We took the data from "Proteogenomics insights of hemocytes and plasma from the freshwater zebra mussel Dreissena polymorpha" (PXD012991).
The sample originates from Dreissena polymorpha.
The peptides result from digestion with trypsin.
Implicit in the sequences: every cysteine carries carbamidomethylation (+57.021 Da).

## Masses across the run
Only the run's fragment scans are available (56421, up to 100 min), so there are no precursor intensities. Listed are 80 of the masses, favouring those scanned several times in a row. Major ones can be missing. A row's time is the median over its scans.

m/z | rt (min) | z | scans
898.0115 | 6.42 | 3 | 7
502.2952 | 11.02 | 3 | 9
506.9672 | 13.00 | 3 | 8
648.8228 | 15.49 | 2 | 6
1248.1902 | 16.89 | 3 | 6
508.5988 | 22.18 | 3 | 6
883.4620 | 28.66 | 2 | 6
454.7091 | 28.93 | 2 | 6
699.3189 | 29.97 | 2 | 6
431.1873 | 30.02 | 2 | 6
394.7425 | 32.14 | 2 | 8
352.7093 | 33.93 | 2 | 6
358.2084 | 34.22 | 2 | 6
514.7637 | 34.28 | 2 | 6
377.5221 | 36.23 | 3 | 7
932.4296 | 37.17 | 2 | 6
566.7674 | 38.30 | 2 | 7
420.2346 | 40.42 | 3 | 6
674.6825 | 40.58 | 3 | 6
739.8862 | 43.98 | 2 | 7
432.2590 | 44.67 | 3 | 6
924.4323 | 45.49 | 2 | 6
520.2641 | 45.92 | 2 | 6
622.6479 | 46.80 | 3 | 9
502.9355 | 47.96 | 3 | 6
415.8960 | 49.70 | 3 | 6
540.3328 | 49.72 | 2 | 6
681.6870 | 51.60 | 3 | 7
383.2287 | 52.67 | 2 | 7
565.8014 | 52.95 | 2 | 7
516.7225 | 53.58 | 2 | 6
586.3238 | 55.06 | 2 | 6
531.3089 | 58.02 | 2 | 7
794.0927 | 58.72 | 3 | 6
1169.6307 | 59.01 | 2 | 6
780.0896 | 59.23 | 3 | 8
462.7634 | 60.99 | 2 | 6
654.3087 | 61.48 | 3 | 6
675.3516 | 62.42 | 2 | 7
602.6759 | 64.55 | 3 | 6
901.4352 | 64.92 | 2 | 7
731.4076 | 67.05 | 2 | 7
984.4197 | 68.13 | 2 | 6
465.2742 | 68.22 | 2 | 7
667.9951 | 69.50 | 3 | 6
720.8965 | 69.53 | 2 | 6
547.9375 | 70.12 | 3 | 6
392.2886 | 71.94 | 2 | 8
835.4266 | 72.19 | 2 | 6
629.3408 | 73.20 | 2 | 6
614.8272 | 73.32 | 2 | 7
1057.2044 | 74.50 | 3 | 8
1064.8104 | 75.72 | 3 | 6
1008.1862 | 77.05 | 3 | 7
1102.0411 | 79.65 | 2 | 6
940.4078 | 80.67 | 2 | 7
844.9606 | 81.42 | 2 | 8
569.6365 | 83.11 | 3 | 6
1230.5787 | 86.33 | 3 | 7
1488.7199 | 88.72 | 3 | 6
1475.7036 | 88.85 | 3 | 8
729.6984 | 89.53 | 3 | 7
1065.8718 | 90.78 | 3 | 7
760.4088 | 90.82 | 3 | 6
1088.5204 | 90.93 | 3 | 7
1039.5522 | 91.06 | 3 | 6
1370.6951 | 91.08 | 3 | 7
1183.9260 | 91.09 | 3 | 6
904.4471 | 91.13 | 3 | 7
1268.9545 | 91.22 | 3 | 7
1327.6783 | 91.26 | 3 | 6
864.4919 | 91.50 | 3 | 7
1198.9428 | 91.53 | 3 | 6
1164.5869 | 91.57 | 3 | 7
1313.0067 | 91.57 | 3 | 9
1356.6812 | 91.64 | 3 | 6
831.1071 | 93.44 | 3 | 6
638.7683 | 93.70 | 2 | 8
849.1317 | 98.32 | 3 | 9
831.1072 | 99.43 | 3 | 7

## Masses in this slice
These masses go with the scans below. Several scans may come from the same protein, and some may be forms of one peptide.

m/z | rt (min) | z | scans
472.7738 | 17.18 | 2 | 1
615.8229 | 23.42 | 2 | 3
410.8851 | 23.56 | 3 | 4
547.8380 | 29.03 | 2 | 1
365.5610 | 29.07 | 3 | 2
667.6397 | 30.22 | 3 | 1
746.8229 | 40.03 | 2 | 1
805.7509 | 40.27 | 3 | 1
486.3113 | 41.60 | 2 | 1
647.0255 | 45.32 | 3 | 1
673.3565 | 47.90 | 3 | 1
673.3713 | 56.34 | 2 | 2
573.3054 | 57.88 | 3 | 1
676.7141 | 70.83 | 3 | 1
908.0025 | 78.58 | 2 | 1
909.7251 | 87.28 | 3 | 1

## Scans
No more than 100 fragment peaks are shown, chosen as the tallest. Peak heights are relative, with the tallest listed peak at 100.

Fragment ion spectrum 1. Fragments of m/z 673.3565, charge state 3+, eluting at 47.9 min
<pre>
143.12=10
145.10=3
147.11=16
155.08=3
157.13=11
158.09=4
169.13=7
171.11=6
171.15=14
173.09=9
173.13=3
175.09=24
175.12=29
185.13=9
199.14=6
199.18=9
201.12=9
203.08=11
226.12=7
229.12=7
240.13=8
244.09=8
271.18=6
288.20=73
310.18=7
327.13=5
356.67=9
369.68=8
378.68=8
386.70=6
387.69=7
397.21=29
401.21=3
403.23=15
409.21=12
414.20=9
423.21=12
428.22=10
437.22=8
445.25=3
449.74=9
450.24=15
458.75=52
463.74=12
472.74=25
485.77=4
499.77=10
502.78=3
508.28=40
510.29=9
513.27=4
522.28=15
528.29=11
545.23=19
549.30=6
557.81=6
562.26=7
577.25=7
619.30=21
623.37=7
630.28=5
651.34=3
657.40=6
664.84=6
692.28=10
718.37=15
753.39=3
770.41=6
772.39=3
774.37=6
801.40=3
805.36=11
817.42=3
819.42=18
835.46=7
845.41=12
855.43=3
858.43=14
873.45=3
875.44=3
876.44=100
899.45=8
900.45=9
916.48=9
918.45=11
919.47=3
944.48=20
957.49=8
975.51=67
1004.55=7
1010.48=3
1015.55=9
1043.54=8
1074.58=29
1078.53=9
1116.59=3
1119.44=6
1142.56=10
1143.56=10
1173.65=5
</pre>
Assignments: 143.12 int(AV-28) | 145.10 int(TA-28) | 155.08 int(TA-18) | 158.09 y1-17 | 171.11 int(AV) | 171.15 int(VV-28) | 173.09 int(TA) | 173.13 int(TV-28) | 175.12 y1 | 199.14 int(VV) | 201.12 int(TV) | 229.12 int(DL) | 271.18 y2-17 | 288.20 y2 | 378.68 b7-18^2+ | 387.69 b7^2+ | 401.21 y7-18^2+ | 403.23 y3 | 414.20 b8-18^2+ | 423.21 b8^2+ | 463.74 b9-18^2+ | 472.74 b9^2+ | 513.27 b10-18^2+ | 522.28 b10^2+ | 545.23 b5 | 619.30 y5 | 718.37 y6 | 774.37 b7 | 817.42 a8 | 819.42 y7 | 845.41 b8 | 858.43 y8-18 | 876.44 y8 | 916.48 a9 | 944.48 b9 | 957.49 y9-18 | 975.51 y9 | 1015.55 a10 | 1043.54 b10 | 1074.58 y10 | 1173.65 y11
Possible sequences: {"SGREDKTAVVVGTVTDDLR": "almost certain"}

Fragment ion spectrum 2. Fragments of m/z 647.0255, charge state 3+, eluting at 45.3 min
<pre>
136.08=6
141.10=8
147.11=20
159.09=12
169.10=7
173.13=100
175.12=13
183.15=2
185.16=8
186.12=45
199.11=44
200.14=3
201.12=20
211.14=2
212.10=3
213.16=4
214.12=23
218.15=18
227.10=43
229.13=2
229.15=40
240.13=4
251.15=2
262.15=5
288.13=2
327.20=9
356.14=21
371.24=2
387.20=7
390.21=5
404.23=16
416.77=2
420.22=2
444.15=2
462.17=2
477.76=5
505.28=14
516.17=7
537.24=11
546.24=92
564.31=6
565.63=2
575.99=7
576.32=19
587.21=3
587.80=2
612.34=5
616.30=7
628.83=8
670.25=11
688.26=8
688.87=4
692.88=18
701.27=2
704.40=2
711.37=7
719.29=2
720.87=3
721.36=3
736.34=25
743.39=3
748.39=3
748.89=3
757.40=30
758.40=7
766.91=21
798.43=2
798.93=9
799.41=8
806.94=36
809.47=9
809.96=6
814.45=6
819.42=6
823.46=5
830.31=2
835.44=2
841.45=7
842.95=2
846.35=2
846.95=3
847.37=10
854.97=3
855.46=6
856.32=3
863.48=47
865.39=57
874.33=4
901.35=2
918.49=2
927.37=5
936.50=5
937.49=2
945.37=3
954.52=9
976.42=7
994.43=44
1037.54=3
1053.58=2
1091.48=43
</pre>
Assignments: 175.12 y1 | 186.12 a2 | 214.12 b2 | 327.20 b3 | 390.21 y3 | 564.31 y9^2+ | 575.99 y14^3+ | 616.30 y5 | 628.83 y10^2+ | 692.88 y11^2+ | 711.37 y6-18 | 748.39 y12-18^2+ | 748.89 y12-17^2+ | 757.40 y12^2+ | 766.91 b13-17^2+ | 798.43 y13-17^2+ | 806.94 y13^2+ | 823.46 b14-18^2+ | 854.97 y14-17^2+ | 863.48 y14^2+ | 1037.54 b9-17
Possible sequences: {"NVLVEKEIERLPENTR": "almost certain"}

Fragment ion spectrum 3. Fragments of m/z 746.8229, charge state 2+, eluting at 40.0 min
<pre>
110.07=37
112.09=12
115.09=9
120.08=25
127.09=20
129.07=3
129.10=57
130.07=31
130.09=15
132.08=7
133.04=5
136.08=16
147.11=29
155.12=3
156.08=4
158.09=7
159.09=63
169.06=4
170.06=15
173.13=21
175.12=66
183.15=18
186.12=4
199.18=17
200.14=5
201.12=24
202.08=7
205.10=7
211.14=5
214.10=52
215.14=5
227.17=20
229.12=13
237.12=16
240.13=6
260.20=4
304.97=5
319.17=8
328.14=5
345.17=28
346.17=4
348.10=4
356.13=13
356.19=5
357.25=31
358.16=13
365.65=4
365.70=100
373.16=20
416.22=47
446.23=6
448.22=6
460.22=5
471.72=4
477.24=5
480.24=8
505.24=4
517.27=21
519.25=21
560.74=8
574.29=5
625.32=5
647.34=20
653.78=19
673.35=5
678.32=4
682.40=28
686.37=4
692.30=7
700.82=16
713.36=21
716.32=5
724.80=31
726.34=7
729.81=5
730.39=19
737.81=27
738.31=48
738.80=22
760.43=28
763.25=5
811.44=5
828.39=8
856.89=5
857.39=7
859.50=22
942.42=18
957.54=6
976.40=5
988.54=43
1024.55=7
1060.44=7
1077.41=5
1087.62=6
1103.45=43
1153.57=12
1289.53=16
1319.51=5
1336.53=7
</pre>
Assignments: 112.09 imm R-17 | 133.04 imm C(cam) | 158.09 y1-17 | 159.09 imm W | 175.12 y1 | 319.17 y3 | 345.17 a2 | 365.70 y7^2+ | 373.16 b2 | 416.22 y4 | 471.72 y9-18^2+ | 517.27 y5 | 560.74 y10^2+ | 653.78 y11^2+ | 713.36 y7-17 | 730.39 y7 | 737.81 precursor-18^2+ | 738.31 precursor-17^2+ | 763.25 b5 | 828.39 y8-17 | 942.42 y9-18 | 1077.41 b8 | 1103.45 y10-17 | 1289.53 y11-17
Possible sequences: {"WWCN[+0.9840]DGRTPGSR": "almost certain"}

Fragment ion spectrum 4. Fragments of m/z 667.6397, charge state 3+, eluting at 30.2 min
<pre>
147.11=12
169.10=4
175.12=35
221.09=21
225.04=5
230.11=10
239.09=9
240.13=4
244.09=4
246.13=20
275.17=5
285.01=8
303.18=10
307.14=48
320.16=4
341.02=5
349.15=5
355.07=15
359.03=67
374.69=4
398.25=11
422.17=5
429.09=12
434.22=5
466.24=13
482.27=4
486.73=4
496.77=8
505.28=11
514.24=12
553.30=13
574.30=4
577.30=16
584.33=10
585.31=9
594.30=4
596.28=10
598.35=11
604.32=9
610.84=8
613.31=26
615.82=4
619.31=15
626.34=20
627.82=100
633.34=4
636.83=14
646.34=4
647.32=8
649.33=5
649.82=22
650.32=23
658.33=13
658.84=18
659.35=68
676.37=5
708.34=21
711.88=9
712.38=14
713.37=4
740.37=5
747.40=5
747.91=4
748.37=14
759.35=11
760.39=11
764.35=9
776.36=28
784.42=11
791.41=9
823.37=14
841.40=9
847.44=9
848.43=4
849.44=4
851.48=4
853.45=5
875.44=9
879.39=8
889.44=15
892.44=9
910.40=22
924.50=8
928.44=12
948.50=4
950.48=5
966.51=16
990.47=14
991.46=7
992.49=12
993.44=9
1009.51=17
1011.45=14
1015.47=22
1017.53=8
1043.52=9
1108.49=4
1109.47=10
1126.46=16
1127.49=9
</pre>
Assignments: 175.12 y1 | 303.18 y2 | 466.24 y3 | 486.73 b8-18^2+ | 514.24 b4 | 585.31 a5 | 594.30 y4 | 596.28 b5-17 | 613.31 b5 | 708.34 y5 | 748.37 a6 | 776.36 b6 | 823.37 y6 | 847.44 a7 | 875.44 b7 | 910.40 y7 | 990.47 b8 | 993.44 y8-18 | 1011.45 y8 | 1126.46 y9
Possible sequences: {"QNRDVYVDTSDNQYQR": "almost certain"}

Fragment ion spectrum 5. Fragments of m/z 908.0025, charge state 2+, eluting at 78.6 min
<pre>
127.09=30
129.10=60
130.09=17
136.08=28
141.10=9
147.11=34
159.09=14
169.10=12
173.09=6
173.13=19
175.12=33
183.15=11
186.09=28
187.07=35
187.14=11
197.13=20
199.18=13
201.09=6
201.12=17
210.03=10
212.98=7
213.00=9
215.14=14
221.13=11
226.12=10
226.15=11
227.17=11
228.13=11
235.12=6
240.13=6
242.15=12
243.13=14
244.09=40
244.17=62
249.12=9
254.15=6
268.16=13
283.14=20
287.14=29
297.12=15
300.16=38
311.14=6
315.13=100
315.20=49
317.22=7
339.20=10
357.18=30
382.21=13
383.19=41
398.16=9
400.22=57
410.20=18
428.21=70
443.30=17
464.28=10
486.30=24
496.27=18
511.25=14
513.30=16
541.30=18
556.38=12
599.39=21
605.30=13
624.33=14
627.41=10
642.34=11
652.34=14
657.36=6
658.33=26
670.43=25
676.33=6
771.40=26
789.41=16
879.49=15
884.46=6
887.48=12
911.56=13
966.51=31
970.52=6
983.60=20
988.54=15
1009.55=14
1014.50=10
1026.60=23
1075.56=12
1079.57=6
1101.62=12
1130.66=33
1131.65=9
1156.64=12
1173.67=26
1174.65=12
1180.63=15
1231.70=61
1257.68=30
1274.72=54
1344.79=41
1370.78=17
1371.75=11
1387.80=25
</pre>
Assignments: 129.10 y1-18 | 130.09 y1-17 | 147.11 y1 | 186.09 b3 | 226.15 y2-18 | 244.09 int(GGE) | 244.17 y2 | 287.14 a4 | 297.12 b4-18 | 315.13 b4 | 315.20 y3 | 357.18 int(DQL) | 400.22 a5 | 410.20 b5-18 | 428.21 b5 | 486.30 y4 | 513.30 a6 | 541.30 b6 | 599.39 y5 | 624.33 b7-18 | 642.34 b7 | 670.43 y6 | 771.40 b8-18 | 789.41 b8 | 911.56 y8 | 1014.50 b10-18 | 1026.60 y9 | 1156.64 y10-17 | 1173.67 y10 | 1257.68 y11-17 | 1274.72 y11 | 1370.78 y12-17 | 1387.80 y12
Possible sequences: {"AGGEILTFDQLALK[+43.0058]APK": "highly likely"}

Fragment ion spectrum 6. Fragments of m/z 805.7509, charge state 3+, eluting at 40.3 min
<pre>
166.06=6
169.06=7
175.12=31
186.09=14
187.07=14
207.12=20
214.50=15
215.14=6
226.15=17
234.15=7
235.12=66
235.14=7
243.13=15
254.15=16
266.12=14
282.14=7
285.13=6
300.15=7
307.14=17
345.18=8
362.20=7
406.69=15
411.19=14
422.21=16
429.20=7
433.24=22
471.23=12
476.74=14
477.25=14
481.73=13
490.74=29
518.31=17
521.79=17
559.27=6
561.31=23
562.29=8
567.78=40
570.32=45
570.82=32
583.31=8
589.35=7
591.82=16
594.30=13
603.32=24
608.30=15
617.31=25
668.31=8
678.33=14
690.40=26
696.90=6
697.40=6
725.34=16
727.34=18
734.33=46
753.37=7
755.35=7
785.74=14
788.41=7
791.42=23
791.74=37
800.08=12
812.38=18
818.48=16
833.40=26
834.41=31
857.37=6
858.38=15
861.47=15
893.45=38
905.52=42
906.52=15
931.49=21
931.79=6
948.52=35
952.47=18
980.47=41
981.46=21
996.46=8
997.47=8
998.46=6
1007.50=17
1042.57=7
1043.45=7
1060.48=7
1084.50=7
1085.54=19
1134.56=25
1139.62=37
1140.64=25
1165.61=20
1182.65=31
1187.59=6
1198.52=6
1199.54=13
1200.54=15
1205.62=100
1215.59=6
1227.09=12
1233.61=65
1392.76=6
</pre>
Assignments: none
Possible sequences: no reliable match

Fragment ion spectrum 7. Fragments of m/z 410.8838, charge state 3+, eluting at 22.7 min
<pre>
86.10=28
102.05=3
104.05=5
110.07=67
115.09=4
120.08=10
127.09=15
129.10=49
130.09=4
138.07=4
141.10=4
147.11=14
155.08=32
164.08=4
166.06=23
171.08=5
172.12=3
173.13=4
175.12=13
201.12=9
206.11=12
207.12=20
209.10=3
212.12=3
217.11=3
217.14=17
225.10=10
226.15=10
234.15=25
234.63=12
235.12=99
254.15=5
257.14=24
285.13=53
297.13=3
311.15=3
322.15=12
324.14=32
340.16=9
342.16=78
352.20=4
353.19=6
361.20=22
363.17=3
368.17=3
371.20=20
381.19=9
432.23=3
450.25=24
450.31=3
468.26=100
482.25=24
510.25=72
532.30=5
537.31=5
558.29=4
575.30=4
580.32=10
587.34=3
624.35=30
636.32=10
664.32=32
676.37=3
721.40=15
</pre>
Assignments: 110.07 imm H | 120.08 imm F | 127.09 int(GP-28) | 129.10 y1-18 | 130.09 y1-17 | 147.11 y1 | 155.08 int(GP) | 207.12 int(PH-28) | 225.10 int(HS) | 234.15 y2 | 234.63 y4^2+ | 235.12 int(PH) | 254.15 int(PGV) | 257.14 a2 | 285.13 b2 | 322.15 int(PHS) | 324.14 b3-18 | 342.16 b3 | 352.20 y7-18^2+ | 353.19 y3-18 | 361.20 y7^2+ | 371.20 y3 | 450.25 y4-18 | 468.26 y4 | 482.25 a5 | 510.25 b5 | 624.35 y6 | 636.32 a7 | 664.32 b7 | 721.40 y7
Possible sequences: {"HFGPAPGVPHSK": "almost certain"}

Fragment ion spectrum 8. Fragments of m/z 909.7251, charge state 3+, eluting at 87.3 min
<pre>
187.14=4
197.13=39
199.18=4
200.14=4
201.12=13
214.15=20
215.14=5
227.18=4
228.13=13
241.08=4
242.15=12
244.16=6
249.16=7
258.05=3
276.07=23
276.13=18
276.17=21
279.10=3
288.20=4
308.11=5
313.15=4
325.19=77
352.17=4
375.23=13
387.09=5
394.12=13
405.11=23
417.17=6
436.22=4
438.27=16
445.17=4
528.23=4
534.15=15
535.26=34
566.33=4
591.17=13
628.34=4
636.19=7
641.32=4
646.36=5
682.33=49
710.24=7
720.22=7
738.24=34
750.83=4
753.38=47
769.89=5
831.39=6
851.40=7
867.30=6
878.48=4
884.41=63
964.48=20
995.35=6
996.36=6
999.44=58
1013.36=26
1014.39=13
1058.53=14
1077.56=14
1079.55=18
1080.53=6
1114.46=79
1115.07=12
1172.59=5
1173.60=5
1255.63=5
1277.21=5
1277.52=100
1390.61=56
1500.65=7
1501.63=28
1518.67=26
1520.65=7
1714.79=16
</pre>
Assignments: 197.13 int(PV) | 200.14 int(VQ-28) | 201.12 int(VT) | 214.15 int(QL-28) | 228.13 int(VQ) | 242.15 int(QL) | 258.05 b2-18 | 276.07 b2 | 276.13 int(FQ) | 276.17 y2 | 279.10 int(YD) | 308.11 int(FC) | 325.19 int(QPV) | 352.17 int(GFF) | 375.23 y3 | 387.09 b3-18 | 394.12 int(YDD) | 405.11 b3 | 438.27 int(PVQL) | 534.15 b4 | 535.26 y4 | 591.17 b5 | 682.33 y5 | 710.24 a6 | 720.22 b6-18 | 738.24 b6 | 750.83 y12-18^2+ | 753.38 y6 | 867.30 b7-18 | 884.41 y7 | 995.35 b8-18 | 996.36 b8-18 iso1 | 999.44 y8 | 1013.36 b8 | 1114.46 y9 | 1277.52 y10 | 1390.61 y11 | 1500.65 y12-18 | 1501.63 y12-17 | 1518.67 y12 | 1714.79 y14
Possible sequences: {"CDEEGFFQPVQLYDDMAFCVTR": "almost certain"}

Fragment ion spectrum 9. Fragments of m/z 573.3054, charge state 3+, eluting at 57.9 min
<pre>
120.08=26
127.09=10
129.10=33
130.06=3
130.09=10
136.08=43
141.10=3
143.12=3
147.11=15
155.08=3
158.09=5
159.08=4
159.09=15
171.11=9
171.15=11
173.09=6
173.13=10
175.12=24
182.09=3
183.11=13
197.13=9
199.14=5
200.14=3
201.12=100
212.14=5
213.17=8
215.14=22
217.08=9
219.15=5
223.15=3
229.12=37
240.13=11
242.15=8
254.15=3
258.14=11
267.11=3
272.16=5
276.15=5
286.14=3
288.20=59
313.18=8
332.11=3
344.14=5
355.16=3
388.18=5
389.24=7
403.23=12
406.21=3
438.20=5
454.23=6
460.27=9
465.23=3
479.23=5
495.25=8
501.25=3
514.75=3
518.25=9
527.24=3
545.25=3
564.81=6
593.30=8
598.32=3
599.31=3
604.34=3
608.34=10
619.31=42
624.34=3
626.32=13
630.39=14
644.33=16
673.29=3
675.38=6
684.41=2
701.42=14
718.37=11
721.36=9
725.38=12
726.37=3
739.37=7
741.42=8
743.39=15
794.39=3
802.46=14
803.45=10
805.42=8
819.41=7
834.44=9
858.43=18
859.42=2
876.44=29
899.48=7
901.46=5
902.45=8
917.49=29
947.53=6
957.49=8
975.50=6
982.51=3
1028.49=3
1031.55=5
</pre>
Compared with scan 1, the neutral mass is about 300.15 Da lighter. The peaks in common include scan 1's y1, y2, y3, y5, y6, y7, y8 and y9. Shifted by that mass: scan 1's b8 to 545.25 (b5 here), b9 to 644.33 (b6 here), b10 to 743.39 (b7 here).
Assignments: 158.09 y1-17 | 175.12 y1 | 217.08 a2 | 240.13 int(VGT-18) | 254.15 int(TAV-18) | 258.14 int(VGT) | 272.16 int(TAV) | 288.20 y2 | 332.11 int(TDD) | 344.14 int(DDL) | 355.16 b3-18 | 403.23 y3 | 518.25 y4 | 527.24 b5-18 | 545.25 b5 | 619.31 y5 | 626.32 b6-18 | 644.33 b6 | 718.37 y6 | 725.38 b7-18 | 726.37 b7-17 | 743.39 b7 | 819.41 y7 | 858.43 y8-18 | 859.42 y8-17 | 876.44 y8 | 899.48 b9 | 957.49 y9-18 | 975.50 y9 | 982.51 b10-18
Possible sequences: {"EDKTAVVVGTVTDDLR": "almost certain"}

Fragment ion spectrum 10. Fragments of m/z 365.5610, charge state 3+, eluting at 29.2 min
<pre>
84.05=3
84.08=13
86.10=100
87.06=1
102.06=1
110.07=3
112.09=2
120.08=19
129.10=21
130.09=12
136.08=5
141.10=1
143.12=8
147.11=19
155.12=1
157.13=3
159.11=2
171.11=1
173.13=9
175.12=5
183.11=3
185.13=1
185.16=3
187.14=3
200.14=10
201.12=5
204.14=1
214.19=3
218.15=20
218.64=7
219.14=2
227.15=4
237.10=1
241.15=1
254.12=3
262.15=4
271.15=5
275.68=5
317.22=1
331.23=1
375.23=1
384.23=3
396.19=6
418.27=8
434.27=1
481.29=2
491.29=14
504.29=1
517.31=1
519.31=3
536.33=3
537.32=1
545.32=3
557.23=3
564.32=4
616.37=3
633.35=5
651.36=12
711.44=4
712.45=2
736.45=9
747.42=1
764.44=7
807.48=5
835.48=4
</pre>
Assignments: 84.08 imm K-17 | 86.10 imm L/I | 87.06 imm N | 112.09 imm R-17 | 129.10 y1-18 | 130.09 y1-17 | 147.11 y1 | 157.13 int(IA-28) | 185.13 int(IA) | 200.14 a2 | 201.12 y2-17 | 218.15 y2 | 241.15 b4^2+ | 271.15 int(NR) | 331.23 y3 | 384.23 b3 | 418.27 y4 | 434.27 y8^2+ | 481.29 b4 | 491.29 y9^2+ | 711.44 y7 | 736.45 a7 | 747.42 b7-17 | 764.44 b7
Possible sequences: {"INRPPVSIAK": "almost certain"}

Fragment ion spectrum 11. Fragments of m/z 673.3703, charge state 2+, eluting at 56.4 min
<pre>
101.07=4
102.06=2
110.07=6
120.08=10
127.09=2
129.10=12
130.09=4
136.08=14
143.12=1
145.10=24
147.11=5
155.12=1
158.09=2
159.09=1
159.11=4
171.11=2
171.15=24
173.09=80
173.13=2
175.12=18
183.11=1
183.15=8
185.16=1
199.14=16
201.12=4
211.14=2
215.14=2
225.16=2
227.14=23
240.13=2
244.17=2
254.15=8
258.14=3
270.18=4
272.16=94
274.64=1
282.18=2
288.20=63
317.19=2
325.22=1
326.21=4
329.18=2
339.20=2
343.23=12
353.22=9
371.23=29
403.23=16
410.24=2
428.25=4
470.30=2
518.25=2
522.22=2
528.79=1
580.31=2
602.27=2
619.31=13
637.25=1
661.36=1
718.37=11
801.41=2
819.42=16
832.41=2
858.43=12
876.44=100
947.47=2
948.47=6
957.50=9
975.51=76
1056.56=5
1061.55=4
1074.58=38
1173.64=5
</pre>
Compared with scan 9, the neutral mass is about 372.17 Da lighter. Recurring here: that scan's y2, y3, y4, y5, y6, y7, y8 and y9. Shifted by that mass: scan 9's b6 to 272.16 (b3 here), b7 to 371.23 (b4 here).
Assignments: 143.12 int(AV-28) | 145.10 a2 | 158.09 y1-17 | 171.11 int(AV) | 171.15 int(VV-28) | 173.09 b2 | 173.13 int(TV-28) | 175.12 y1 | 183.11 int(TV-18) | 199.14 int(VV) | 201.12 int(TV) | 240.13 int(VGT-18) | 244.17 a3 | 254.15 b3-18 | 258.14 int(VGT) | 270.18 int(AVV) | 272.16 b3 | 288.20 y2 | 343.23 a4 | 353.22 b4-18 | 371.23 b4 | 403.23 y3 | 470.30 b5 | 518.25 y4 | 528.79 y10-18^2+ | 602.27 y5-17 | 619.31 y5 | 718.37 y6 | 801.41 y7-18 | 819.42 y7 | 858.43 y8-18 | 876.44 y8 | 957.50 y9-18 | 975.51 y9 | 1056.56 y10-18 | 1074.58 y10 | 1173.64 y11
Possible sequences: {"TAVVVGTVTDDLR": "almost certain"}

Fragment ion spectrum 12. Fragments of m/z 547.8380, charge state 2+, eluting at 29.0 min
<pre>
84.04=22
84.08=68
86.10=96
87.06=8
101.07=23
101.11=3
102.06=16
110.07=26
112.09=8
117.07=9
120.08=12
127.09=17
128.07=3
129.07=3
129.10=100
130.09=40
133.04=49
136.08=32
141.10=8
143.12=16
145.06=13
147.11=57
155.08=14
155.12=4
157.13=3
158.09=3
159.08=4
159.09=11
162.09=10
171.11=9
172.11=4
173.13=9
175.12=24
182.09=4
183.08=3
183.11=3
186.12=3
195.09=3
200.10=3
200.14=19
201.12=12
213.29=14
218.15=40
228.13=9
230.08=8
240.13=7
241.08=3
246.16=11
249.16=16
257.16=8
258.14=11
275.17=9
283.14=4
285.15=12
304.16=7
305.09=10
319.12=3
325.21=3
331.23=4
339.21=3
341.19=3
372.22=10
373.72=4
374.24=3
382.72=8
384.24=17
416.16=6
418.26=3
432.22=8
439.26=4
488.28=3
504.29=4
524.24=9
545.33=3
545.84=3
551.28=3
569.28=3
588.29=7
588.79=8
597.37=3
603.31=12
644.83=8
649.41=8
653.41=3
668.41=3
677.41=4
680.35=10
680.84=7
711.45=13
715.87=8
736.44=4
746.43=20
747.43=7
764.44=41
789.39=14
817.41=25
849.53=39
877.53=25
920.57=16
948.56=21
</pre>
Same neutral mass as scan 10, at another charge and at about the same time. Recurring here: scan 10's b3, b7, y1, y2, y3, y4 and y7.
Assignments: 84.08 imm K-17 | 86.10 imm L/I | 87.06 imm N | 101.11 imm K | 112.09 imm R-17 | 129.10 y1-18 | 130.09 y1-17 | 147.11 y1 | 200.14 a2 | 201.12 y2-17 | 218.15 y2 | 228.13 b2 | 331.23 y3 | 339.21 b6^2+ | 373.72 b7-18^2+ | 382.72 b7^2+ | 384.24 b3 | 418.26 y4 | 439.26 b8^2+ | 649.41 a6 | 677.41 b6 | 711.45 y7 | 746.43 b7-18 | 764.44 b7 | 849.53 y8-18 | 877.53 b8 | 920.57 a9 | 948.56 b9
Possible sequences: {"INRPPVSIAK": "almost certain"}
Another precursor seems to contribute: SGCWDNVQK, 2+, precursor 547.24. Ions: 145.06 b2 | 275.17 y2 | 305.09 b3 | 374.24 y3 | 488.28 y4 | 603.31 y5 | 789.39 y6

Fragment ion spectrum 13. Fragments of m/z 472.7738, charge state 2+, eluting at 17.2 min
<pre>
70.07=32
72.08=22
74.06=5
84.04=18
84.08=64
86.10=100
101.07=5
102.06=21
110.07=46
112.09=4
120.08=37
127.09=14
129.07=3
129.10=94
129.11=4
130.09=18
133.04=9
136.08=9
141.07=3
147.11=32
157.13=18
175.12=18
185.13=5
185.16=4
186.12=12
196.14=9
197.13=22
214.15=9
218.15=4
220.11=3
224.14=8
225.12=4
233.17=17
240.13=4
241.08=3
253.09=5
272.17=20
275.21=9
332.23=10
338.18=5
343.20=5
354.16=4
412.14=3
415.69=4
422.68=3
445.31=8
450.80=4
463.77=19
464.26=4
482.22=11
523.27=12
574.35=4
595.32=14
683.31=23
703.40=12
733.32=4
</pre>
Assignments: 84.04 imm E-18 | 84.08 imm K-17 | 86.10 imm L/I | 101.07 a1 | 102.06 imm E | 129.10 y1-18 | 130.09 y1-17 | 147.11 y1 | 214.15 a2 | 224.14 b2-18 | 225.12 b2-17 | 275.21 y2 | 332.23 y3 | 343.20 a3 | 354.16 b3-17 | 445.31 y4 | 463.77 precursor-18^2+ | 464.26 precursor-17^2+ | 482.22 b4-18 | 574.35 y5 | 703.40 y6
Possible sequences: {"QLEEIGKK": "almost certain"}

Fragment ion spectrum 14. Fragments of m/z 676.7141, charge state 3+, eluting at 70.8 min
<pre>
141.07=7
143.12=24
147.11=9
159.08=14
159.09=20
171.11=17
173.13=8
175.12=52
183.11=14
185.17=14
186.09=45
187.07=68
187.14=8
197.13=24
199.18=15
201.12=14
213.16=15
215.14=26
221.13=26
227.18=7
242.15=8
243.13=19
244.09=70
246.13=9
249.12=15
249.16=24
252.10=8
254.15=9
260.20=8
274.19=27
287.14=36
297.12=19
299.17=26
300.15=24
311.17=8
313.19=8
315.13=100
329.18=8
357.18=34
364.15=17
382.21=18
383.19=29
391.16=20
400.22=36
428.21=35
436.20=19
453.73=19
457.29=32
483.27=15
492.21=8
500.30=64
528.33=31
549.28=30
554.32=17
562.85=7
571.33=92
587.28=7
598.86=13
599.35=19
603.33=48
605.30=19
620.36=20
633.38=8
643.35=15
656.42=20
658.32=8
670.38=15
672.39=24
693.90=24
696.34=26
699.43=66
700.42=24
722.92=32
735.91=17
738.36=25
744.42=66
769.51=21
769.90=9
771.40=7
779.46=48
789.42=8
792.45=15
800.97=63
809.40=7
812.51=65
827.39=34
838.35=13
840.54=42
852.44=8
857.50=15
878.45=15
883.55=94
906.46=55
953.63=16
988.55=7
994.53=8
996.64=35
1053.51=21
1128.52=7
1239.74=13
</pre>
Compared with scan 5, this peptide measures about 213.13 Da heavier. The peaks in common include scan 5's b3, b4, b5 and b8. Shifted by that mass: scan 5's y4 to 699.43 (y6 here), y5 to 812.51 (y7 here), y6 to 883.55 (y8 here), y9 to 1239.74 (y11 here).
Assignments: 175.12 y1 | 186.09 b3 | 244.09 int(GGE) | 287.14 a4 | 297.12 b4-18 | 313.19 int(QLA) | 315.13 b4 | 357.18 int(DQL) | 364.15 int(TFD) | 391.16 int(FDQ) | 400.22 a5 | 428.21 b5 | 483.27 y4-17 | 492.21 int(TFDQ) | 500.30 y4 | 562.85 y10^2+ | 571.33 y5 | 620.36 y11^2+ | 693.90 y12^2+ | 699.43 y6 | 735.91 y13-17^2+ | 744.42 y13^2+ | 771.40 b8-18 | 789.42 b8 | 792.45 y14-17^2+ | 800.97 y14^2+ | 812.51 y7 | 857.50 y15^2+ | 883.55 y8 | 996.64 y9 | 1239.74 y11
Possible sequences: {"AGGEILTFDQLALKAPK[+43.0058]GR": "highly likely"}

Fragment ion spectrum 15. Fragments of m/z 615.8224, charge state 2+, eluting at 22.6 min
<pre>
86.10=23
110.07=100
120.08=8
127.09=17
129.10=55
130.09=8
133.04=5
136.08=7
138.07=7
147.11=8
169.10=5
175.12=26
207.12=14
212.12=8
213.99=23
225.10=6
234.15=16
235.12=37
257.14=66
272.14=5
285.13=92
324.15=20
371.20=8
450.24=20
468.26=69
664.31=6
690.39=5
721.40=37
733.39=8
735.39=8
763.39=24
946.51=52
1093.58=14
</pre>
The same neutral mass as scan 7, in a different charge state and at about the same time. Shared peaks include scan 7's b2, b7, y1, y2, y3, y4 and y7.
Assignments: 110.07 imm H | 120.08 imm F | 129.10 y1-18 | 130.09 y1-17 | 147.11 y1 | 169.10 int(PA) | 207.12 int(PH-28) | 225.10 int(HS) | 234.15 y2 | 235.12 int(PH) | 257.14 a2 | 285.13 b2 | 324.15 b3-18 | 371.20 y3 | 450.24 y4-18 | 468.26 y4 | 664.31 b7 | 721.40 y7 | 735.39 a8 | 763.39 b8 | 946.51 y10 | 1093.58 y11
Possible sequences: {"HFGPAPGVPHSK": "almost certain"}

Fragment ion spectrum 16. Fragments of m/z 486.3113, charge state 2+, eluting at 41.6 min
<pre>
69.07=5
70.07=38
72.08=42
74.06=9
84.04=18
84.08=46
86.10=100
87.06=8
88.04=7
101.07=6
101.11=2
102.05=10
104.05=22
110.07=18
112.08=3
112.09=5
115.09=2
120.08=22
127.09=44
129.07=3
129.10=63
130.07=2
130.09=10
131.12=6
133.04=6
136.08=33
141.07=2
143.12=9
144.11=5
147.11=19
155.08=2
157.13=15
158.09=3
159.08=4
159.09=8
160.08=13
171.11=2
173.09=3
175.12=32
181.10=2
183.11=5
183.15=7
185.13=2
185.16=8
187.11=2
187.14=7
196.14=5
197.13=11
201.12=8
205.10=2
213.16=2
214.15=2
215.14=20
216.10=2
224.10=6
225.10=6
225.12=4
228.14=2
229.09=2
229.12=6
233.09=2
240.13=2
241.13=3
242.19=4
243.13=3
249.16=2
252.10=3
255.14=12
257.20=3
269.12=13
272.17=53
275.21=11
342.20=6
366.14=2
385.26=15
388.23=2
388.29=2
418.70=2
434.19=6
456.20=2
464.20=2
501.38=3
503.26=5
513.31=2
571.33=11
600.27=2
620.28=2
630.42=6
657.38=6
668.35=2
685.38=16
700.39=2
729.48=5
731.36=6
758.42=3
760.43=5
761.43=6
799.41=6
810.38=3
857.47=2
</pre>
Assignments: 72.08 imm V | 84.04 imm E-18 | 84.08 imm K-17 | 86.10 imm L/I | 101.11 imm K | 102.05 a1 | 129.10 y1-18 | 130.09 y1-17 | 147.11 y1 | 215.14 a2 | 225.12 b2-18 | 243.13 b2 | 257.20 y2-18 | 275.21 y2 | 342.20 b3 | 388.29 y3 | 501.38 y4 | 630.42 y5 | 729.48 y6
Possible sequences: {"ELVELIKK": "almost certain"}

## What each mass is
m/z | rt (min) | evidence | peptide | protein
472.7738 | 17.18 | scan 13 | QLEEIGKK | Thyroglobulin type-1 domain-containing protein (A0A9D4BTN7)
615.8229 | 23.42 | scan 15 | HFGPAPGVPHSK | Large ribosomal subunit protein uL15/eL18 domain-containing protein (A0A9D4MBF6)
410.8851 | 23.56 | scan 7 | HFGPAPGVPHSK | Large ribosomal subunit protein uL15/eL18 domain-containing protein (A0A9D4MBF6)
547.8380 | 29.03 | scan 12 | INRPPVSIAK | Large ribosomal subunit protein uL15/eL18 domain-containing protein (A0A9D4MBF6)
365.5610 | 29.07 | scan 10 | INRPPVSIAK | Large ribosomal subunit protein uL15/eL18 domain-containing protein (A0A9D4MBF6)
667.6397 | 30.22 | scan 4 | QNRDVYVDTSDNQYQR | PDZ domain-containing protein (A0A9D4LS34)
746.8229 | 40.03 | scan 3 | WWCN[+0.9840]DGRTPGSR | LYZ of Gallus gallus, a contaminant
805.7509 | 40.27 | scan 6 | unknown | -
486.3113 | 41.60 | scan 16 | ELVELIKK | Branched-chain-amino-acid aminotransferase (A0A9D4HBI6)
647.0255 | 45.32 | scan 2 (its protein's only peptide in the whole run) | NVLVEKEIERLPENTR | Prefoldin subunit 1 (A0A9D4M5N2) (rests on one peptide)
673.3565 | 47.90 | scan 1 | SGREDKTAVVVGTVTDDLR | Large ribosomal subunit protein uL15/eL18 domain-containing protein (A0A9D4MBF6)
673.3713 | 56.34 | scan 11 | TAVVVGTVTDDLR | Large ribosomal subunit protein uL15/eL18 domain-containing protein (A0A9D4MBF6)
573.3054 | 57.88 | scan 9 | EDKTAVVVGTVTDDLR | Large ribosomal subunit protein uL15/eL18 domain-containing protein (A0A9D4MBF6)
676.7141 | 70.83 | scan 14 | AGGEILTFDQLALKAPK[+43.0058]GR | Large ribosomal subunit protein uL15/eL18 domain-containing protein (A0A9D4MBF6)
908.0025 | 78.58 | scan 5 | AGGEILTFDQLALK[+43.0058]APK | Large ribosomal subunit protein uL15/eL18 domain-containing protein (A0A9D4MBF6)
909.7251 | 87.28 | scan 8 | CDEEGFFQPVQLYDDMAFCVTR | Thyroglobulin type-1 domain-containing protein (A0A9D4BTN7)

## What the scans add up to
- Scans 1, 5, 7, 9, 10, 11, 12, 14 and 15: 7 peptides of Large ribosomal subunit protein uL15/eL18 domain-containing protein (DPMN_035853, A0A9D4MBF6). These scans cover residues 56-65, 73-91, 116-134 and 151-162 of its 188 residues.
- Scans 8 and 13: 2 peptides of Thyroglobulin type-1 domain-containing protein (DPMN_080232, A0A9D4BTN7). These scans cover residues 42-49 and 88-109 of its 161 residues.